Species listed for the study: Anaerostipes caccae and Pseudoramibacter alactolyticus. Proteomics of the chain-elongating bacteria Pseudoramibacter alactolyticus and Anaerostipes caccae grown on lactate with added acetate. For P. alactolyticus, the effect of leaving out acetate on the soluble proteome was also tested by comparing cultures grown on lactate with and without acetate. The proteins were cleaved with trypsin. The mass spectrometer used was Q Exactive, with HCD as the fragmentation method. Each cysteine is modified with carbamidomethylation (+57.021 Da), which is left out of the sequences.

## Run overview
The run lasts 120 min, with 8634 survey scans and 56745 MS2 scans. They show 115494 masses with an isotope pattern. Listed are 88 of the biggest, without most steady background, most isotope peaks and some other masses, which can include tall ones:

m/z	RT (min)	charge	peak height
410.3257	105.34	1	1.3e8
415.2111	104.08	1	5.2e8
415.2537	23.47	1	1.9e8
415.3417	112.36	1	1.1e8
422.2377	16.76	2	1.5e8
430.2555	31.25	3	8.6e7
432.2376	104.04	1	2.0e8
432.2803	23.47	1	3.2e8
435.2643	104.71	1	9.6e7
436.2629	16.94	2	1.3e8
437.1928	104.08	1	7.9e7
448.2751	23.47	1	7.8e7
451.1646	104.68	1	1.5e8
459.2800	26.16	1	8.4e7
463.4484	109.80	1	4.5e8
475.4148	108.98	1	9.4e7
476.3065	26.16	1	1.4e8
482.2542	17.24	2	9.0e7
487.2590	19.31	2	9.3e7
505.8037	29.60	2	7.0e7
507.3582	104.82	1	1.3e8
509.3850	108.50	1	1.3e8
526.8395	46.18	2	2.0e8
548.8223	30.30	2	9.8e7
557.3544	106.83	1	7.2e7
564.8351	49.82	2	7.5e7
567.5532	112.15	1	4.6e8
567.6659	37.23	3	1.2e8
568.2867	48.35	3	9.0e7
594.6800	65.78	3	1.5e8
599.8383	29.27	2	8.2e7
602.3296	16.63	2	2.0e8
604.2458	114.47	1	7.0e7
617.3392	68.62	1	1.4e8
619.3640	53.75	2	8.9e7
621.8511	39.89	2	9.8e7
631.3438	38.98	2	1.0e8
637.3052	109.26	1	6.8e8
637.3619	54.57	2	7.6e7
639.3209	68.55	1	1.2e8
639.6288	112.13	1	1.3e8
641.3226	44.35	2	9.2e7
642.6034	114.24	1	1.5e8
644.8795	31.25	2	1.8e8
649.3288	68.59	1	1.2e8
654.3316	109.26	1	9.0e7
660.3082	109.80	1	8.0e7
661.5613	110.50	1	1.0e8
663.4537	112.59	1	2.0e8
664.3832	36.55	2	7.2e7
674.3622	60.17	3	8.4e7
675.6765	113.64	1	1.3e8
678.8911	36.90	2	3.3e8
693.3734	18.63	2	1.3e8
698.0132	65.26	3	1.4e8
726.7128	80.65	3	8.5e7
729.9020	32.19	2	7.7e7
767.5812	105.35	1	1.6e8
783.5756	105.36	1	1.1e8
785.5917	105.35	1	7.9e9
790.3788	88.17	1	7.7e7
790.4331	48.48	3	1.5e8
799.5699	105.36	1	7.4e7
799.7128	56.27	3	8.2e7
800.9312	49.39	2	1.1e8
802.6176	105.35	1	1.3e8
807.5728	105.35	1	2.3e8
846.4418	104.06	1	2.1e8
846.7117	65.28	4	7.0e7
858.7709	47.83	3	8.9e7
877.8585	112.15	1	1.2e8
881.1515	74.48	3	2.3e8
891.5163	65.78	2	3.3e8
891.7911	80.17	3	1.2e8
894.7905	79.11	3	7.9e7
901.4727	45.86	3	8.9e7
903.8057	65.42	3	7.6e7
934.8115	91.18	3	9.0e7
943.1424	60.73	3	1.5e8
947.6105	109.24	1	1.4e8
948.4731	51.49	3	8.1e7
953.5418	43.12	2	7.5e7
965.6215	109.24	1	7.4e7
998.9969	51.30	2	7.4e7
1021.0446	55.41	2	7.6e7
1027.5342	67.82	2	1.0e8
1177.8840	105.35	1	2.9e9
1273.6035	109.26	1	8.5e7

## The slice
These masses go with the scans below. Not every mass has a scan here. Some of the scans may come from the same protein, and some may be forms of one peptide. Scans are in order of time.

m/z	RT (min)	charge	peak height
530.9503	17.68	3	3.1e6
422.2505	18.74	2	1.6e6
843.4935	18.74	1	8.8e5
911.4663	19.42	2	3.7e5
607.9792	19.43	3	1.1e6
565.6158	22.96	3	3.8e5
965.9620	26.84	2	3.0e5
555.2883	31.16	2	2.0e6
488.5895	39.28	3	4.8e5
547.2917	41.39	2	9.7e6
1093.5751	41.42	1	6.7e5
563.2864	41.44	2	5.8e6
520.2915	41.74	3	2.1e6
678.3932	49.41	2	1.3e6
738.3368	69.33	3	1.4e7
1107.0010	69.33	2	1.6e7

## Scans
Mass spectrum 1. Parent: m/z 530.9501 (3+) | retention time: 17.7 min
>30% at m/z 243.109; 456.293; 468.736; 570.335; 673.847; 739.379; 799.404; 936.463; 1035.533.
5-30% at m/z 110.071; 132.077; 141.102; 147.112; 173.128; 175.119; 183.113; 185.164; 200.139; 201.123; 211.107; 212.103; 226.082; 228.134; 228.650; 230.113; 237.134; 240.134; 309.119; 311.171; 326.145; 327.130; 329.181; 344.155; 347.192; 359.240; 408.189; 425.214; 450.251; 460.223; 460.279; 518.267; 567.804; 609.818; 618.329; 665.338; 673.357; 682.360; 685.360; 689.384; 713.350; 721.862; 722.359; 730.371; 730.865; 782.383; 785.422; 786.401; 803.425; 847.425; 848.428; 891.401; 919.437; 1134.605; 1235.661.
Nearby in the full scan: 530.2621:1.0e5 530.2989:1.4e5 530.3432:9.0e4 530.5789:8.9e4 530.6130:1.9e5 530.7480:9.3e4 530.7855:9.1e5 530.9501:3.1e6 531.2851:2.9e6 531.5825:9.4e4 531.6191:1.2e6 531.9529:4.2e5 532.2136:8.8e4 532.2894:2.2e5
Matches: none found

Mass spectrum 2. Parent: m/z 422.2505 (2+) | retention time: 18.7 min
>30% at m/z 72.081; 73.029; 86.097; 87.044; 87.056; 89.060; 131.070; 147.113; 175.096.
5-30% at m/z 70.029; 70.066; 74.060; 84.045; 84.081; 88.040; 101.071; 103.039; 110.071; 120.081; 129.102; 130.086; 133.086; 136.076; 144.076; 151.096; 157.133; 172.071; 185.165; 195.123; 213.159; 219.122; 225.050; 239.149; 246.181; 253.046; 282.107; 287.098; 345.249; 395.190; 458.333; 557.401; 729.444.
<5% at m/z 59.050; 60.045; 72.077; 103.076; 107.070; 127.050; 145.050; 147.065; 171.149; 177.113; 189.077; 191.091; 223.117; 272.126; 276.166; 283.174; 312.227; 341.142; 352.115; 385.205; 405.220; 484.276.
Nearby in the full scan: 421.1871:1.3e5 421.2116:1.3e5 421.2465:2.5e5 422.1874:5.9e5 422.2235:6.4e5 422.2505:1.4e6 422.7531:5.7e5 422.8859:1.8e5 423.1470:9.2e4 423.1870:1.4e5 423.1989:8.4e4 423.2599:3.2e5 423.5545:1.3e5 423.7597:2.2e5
Matches: {"NGDVIVVK": "99%"}
Source protein: Phosphocarrier, HPr family (HMP0721_0030, E6MDE8)
Peak annotations: 72.081 = imm(V), 86.097 = imm(L/I), 147.113 = y1, 87.056 = a1, 246.181 = y2, 129.102 = y1-H2O, 84.081 = imm(K-NH3), 345.249 = y3, 88.040 = imm(D), 458.333 = y4, 130.086 = y1-NH3, 172.071 = b2, 557.401 = y5, 144.076 = a2, 729.444 = y7, 287.098 = b3, 312.227 = internal VIV, 385.205 = internal GDVI

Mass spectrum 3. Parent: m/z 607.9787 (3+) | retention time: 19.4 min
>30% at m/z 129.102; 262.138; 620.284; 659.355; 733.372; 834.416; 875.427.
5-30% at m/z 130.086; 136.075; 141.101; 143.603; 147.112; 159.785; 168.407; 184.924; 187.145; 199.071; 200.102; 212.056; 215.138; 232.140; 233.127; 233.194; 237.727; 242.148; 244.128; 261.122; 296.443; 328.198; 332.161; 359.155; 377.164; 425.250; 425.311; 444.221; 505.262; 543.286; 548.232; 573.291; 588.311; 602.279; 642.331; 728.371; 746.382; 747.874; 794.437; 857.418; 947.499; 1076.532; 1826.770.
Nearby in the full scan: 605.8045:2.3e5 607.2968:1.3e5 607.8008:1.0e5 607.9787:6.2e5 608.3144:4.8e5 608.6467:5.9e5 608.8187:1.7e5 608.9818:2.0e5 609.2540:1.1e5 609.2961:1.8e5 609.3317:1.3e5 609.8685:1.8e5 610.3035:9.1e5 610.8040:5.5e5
Matches: {"KAQPYASEITIDKDDK": "99%"}
Source protein: Phosphocarrier, HPr family (HMP0721_0030, E6MDE8)
Peak annotations: 834.416 = y7, 875.427 = b8, 620.284 = y5, 129.102 = y1-H2O, 733.372 = y6, 262.138 = y2, 659.355 = b6, 505.262 = y4, 573.291 = y10-H2O(2+), 328.198 = b3, 136.075 = imm(Y), 728.371 = b7-H2O, 857.418 = b8-H2O, 602.279 = y5-H2O, 233.127 = internal PY-CO, 947.499 = y8, 244.128 = y2-H2O, 359.155 = y3-H2O, 588.311 = b5, 261.122 = internal PY, 746.382 = b7, 548.232 = internal PYASE, 425.250 = b4, 332.161 = internal PYA, 377.164 = y3, 747.874 = y13(2+), 642.331 = b6-NH3, 1076.532 = y9, 215.138 = internal IT, 187.145 = internal IT-CO, 200.102 = internal AQ, 147.112 = y1, 130.086 = y1-NH3

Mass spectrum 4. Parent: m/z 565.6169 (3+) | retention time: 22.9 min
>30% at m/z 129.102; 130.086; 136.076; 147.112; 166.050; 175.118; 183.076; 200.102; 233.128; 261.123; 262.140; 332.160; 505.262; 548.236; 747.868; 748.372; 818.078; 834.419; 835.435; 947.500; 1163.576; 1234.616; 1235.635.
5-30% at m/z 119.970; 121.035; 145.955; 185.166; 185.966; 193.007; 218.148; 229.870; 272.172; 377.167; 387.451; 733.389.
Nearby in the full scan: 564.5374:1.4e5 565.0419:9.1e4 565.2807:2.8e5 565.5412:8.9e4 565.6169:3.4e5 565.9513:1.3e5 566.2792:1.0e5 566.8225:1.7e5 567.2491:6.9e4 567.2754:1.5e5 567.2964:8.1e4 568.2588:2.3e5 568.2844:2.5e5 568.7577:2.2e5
Matches: {"AQPYASEITIDKDDK at M+1": "99%"}
Source protein: Phosphocarrier, HPr family (HMP0721_0030, E6MDE8)
Peak annotations: 200.102 = b2, 233.128 = internal PY-CO, 183.076 = b2-NH3, 129.102 = y1-H2O, 1234.616 = y11, 261.123 = internal PY, 147.112 = y1, 136.076 = imm(Y), 834.419 = y7, 748.372 = y13(2+) M+1, 1163.576 = y10, 130.086 = y1-NH3, 332.160 = internal PYA, 747.868 = y13(2+), 505.262 = y4, 947.500 = y8, 548.236 = internal PYASE, 262.140 = y2, 377.167 = y3

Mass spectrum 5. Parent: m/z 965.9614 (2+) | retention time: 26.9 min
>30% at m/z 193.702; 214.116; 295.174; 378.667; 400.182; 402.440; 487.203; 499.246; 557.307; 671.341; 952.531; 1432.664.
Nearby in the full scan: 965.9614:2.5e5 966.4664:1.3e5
Matches: {"NVDAVYDSDPAINPNAQK": "90%"}
Source protein: Uridylate kinase (pyrH, E6MF55)
Peak annotations: 952.531 = y9, 1432.664 = y13, 400.182 = b4, 557.307 = y5, 671.341 = y6, 499.246 = b5, 214.116 = b2

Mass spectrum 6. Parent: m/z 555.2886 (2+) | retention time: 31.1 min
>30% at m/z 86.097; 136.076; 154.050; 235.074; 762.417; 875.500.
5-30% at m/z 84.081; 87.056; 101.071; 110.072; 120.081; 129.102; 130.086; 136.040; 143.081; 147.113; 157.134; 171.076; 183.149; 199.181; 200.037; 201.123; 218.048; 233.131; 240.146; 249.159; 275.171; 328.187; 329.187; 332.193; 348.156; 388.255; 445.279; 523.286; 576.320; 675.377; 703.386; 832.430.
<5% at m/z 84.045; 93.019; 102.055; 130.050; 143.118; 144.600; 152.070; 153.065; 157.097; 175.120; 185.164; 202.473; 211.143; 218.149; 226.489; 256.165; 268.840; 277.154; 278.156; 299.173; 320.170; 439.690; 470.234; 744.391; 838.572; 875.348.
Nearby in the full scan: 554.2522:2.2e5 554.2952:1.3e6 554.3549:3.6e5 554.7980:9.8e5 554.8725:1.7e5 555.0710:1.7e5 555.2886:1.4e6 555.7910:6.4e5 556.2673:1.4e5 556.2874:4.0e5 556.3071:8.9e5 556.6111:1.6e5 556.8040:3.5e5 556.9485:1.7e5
Matches: {"SM[Oxidation]LSVMGLGAK": "99%"}
Source protein: Phosphocarrier, HPr family (HMP0721_0030, E6MDE8)
Peak annotations: 86.097 = imm(L/I), 235.074 = b2, 762.417 = y8, 875.500 = y9, 129.102 = y1-H2O, 147.113 = y1, 275.171 = y3, 445.279 = y5, 576.320 = y6, 171.076 = b2-CH4SO, 84.081 = imm(K-NH3), 130.086 = y1-NH3, 201.123 = y2-NH3, 348.156 = b3, 523.286 = precursor-CH4SO(2+), 388.255 = y4, 218.149 = y2, 299.173 = internal GLGA

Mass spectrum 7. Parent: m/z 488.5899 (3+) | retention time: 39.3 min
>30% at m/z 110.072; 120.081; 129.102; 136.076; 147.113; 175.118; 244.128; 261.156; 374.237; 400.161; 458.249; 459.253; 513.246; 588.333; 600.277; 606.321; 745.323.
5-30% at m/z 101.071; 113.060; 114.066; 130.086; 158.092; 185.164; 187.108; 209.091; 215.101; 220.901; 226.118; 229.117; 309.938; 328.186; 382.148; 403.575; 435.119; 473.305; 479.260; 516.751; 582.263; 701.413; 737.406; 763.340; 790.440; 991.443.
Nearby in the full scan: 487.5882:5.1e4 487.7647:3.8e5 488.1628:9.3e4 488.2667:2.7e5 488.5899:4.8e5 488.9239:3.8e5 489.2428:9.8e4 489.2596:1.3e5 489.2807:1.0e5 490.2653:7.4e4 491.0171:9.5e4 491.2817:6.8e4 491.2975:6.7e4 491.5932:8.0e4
Matches: {"FDHLSYLDVINK": "99%"}
Source protein: Uridylate kinase (pyrH, E6MF55)
Peak annotations: 136.076 = imm(Y), 261.156 = y2, 588.333 = y5, 120.081 = imm(F), 129.102 = y1-H2O, 110.072 = imm(H), 400.161 = b3, 374.237 = y3, 745.323 = b6-H2O, 147.113 = y1, 600.277 = b5, 513.246 = b4, 244.128 = y2-NH3, 582.263 = b5-H2O, 187.108 = internal DV-CO, 473.305 = y4, 215.101 = internal DV, 763.340 = b6, 382.148 = b3-H2O, 229.117 = internal LD, 328.186 = internal LDV, 991.443 = b8, 130.086 = y1-NH3, 701.413 = y6

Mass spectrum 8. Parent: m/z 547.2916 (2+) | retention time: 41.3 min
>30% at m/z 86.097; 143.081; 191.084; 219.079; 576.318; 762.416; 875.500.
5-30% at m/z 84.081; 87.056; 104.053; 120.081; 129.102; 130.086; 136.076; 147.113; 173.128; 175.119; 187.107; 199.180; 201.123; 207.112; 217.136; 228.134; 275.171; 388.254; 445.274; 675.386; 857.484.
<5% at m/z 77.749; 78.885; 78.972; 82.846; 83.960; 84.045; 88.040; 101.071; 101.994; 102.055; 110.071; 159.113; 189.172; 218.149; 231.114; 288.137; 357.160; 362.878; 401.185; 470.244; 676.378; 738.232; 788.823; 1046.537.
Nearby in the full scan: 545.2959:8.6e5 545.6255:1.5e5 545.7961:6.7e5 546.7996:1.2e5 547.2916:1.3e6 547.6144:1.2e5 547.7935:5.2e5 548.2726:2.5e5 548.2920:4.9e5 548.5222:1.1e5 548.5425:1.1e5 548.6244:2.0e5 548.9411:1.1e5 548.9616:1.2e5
Relative to scan 6, the neutral mass is about 15.99 Da lighter. Recurring here: scan 6's y1, y2, y3, y4, y5, y6, y8 and y9. Moved by the same mass: that scan's b2 to 219.079.
Matches: {"SMLSVMGLGAK": "99%"}
Source protein: Phosphocarrier, HPr family (HMP0721_0030, E6MDE8)
Peak annotations: 191.084 = a2, 86.097 = imm(L/I), 219.079 = b2, 762.416 = y8, 875.500 = y9, 576.318 = y6, 275.171 = y3, 675.386 = y7, 445.274 = y5, 129.102 = y1-H2O, 187.107 = internal SV, 84.081 = imm(K-NH3), 104.053 = imm(M), 201.123 = y2-NH3, 228.134 = internal GLG, 147.113 = y1, 388.254 = y4, 130.086 = y1-NH3, 857.484 = y9-H2O, 401.185 = b4-H2O, 288.137 = internal VMG, 231.114 = internal VM, 159.113 = internal SV-CO, 218.149 = y2

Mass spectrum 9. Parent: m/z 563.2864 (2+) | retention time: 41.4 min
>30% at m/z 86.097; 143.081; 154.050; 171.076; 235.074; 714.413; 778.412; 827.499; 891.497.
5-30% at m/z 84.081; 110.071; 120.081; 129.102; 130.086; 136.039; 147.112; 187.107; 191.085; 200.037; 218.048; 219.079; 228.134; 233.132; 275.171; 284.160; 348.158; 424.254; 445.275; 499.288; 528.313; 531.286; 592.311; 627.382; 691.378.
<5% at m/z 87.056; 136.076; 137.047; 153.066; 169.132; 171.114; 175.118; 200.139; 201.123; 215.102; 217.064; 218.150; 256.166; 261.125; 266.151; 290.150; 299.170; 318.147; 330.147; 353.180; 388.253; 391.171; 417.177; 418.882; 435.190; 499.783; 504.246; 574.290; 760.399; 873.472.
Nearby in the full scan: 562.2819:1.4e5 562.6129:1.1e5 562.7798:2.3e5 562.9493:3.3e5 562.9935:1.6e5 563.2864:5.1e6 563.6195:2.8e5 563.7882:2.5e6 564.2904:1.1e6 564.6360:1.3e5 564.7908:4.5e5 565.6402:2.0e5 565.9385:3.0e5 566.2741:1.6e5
Relative to scan 6, this peptide measures about 16.00 Da heavier. The peaks in common include that scan's b2, b3, y1, y2, y3, y4 and y5. Moved by the same mass: that scan's y6 to 592.311, y8 to 778.412, y9 to 891.497.
Matches: {"SM[Oxidation]LSVM[Oxidation]GLGAK": "99%"}
Source protein: Phosphocarrier, HPr family (HMP0721_0030, E6MDE8)
Peak annotations: 235.074 = b2, 86.097 = imm(L/I), 778.412 = y8, 891.497 = y9, 827.499 = y9-CH4SO, 714.413 = y8-CH4SO, 171.076 = b2-CH4SO, 275.171 = y3, 187.107 = internal SV, 445.275 = y5, 592.311 = y6, 147.112 = y1, 348.158 = b3, 691.378 = y7, 528.313 = y6-CH4SO, 284.160 = b3-CH4SO, 84.081 = imm(K-NH3), 627.382 = y7-CH4SO, 129.102 = y1-H2O, 531.286 = precursor-CH4SO(2+), 228.134 = internal GLG, 130.086 = y1-NH3, 233.132 = internal M[Oxidation]L-CO, 388.253 = y4, 218.150 = y2, 201.123 = y2-NH3, 417.177 = b4-H2O, 330.147 = b3-H2O, 760.399 = y8-H2O, 261.125 = internal M[Oxidation]L, 217.064 = b2-H2O, 200.139 = y2-H2O, 318.147 = internal M[Oxidation]GL, 435.190 = b4, 171.114 = internal GL, 299.170 = internal GLGA

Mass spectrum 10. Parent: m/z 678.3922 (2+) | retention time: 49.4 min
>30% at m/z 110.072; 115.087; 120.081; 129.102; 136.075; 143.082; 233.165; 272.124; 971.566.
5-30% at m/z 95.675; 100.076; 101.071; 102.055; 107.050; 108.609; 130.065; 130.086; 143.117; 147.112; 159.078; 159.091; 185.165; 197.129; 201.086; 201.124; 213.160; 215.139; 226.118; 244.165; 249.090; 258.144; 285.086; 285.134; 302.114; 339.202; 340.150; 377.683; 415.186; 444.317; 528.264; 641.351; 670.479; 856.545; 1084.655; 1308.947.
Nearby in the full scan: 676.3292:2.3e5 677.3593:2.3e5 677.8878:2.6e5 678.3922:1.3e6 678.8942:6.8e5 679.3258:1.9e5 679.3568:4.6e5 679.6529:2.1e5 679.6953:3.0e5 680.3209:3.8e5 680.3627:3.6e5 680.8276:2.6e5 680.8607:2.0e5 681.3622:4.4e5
Matches: {"AAEIDADIILLAK": "98%"}
Source protein: Uridylate kinase (pyrH, E6MF55)
Peak annotations: 143.082 = b2, 272.124 = b3, 971.566 = y9, 115.087 = a2, 129.102 = y1-H2O, 102.055 = imm(E), 1084.655 = y10, 147.112 = y1, 856.545 = y8, 444.317 = y4, 670.479 = y6, 201.124 = y2-NH3, 130.086 = y1-NH3

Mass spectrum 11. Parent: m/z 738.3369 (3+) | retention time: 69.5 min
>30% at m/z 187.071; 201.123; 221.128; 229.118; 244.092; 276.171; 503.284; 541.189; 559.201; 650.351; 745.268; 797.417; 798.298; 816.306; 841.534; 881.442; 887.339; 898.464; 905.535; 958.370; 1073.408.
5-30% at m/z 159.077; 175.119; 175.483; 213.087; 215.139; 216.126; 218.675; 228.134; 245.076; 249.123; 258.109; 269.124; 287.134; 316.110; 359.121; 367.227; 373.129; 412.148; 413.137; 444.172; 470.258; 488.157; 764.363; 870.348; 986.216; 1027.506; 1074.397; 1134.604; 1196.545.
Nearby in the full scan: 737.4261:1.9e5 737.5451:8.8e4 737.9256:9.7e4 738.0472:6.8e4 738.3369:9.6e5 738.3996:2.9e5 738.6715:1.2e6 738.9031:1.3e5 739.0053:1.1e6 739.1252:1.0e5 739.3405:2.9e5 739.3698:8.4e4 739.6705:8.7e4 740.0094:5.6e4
Matches: {"ADGADEADAAADLETFFKENL": "99%"}
Source protein: Phosphocarrier, HPr family (HMP0721_0030, E6MDE8)
Peak annotations: 816.306 = b9, 1073.408 = b12, 244.092 = b3, 887.339 = b10, 229.118 = y2-NH3, 650.351 = y5, 187.071 = b2, 503.284 = y4, 797.417 = y6, 898.464 = y7, 276.171 = internal FK, 798.298 = b9-H2O, 559.201 = b6, 745.268 = b8, 881.442 = y7-NH3, 958.370 = b11, 541.189 = b6-H2O, 221.128 = internal TF-CO, 1027.506 = y8, 245.076 = internal DE, 412.148 = b5-H2O, 258.109 = internal ADA, 249.123 = internal TF, 359.121 = internal DGAD, 228.134 = y2-H2O, 159.077 = a2

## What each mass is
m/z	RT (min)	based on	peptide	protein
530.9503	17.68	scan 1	not assigned	-
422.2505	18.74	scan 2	NGDVIVVK	Phosphocarrier, HPr family (E6MDE8)
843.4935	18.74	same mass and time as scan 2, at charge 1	NGDVIVVK	Phosphocarrier, HPr family (E6MDE8)
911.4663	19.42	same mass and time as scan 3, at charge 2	KAQPYASEITIDKDDK	Phosphocarrier, HPr family (E6MDE8)
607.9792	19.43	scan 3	KAQPYASEITIDKDDK	Phosphocarrier, HPr family (E6MDE8)
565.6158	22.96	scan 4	AQPYASEITIDKDDK at M+1	Phosphocarrier, HPr family (E6MDE8)
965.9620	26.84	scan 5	NVDAVYDSDPAINPNAQK	pyrH
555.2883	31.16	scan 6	SM[Oxidation]LSVMGLGAK	Phosphocarrier, HPr family (E6MDE8)
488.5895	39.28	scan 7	FDHLSYLDVINK	pyrH
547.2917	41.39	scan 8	SMLSVMGLGAK	Phosphocarrier, HPr family (E6MDE8)
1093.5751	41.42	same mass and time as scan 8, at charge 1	SMLSVMGLGAK	Phosphocarrier, HPr family (E6MDE8)
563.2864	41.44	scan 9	SM[Oxidation]LSVM[Oxidation]GLGAK	Phosphocarrier, HPr family (E6MDE8)
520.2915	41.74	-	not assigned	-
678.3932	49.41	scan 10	AAEIDADIILLAK	pyrH
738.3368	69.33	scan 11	ADGADEADAAADLETFFKENL	Phosphocarrier, HPr family (E6MDE8)
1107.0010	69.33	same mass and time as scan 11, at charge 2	ADGADEADAAADLETFFKENL	Phosphocarrier, HPr family (E6MDE8)

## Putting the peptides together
- Scans 2, 3, 4, 6, 8, 9 and 11: 5 peptides of Phosphocarrier, HPr family (HMP0721_0030, E6MDE8). These scans cover residues 25-40 and 46-85 of its 85 residues.
- Scans 5, 7 and 10: 3 peptides of Uridylate kinase (pyrH, E6MF55). These scans cover residues 147-189 of its 237 residues.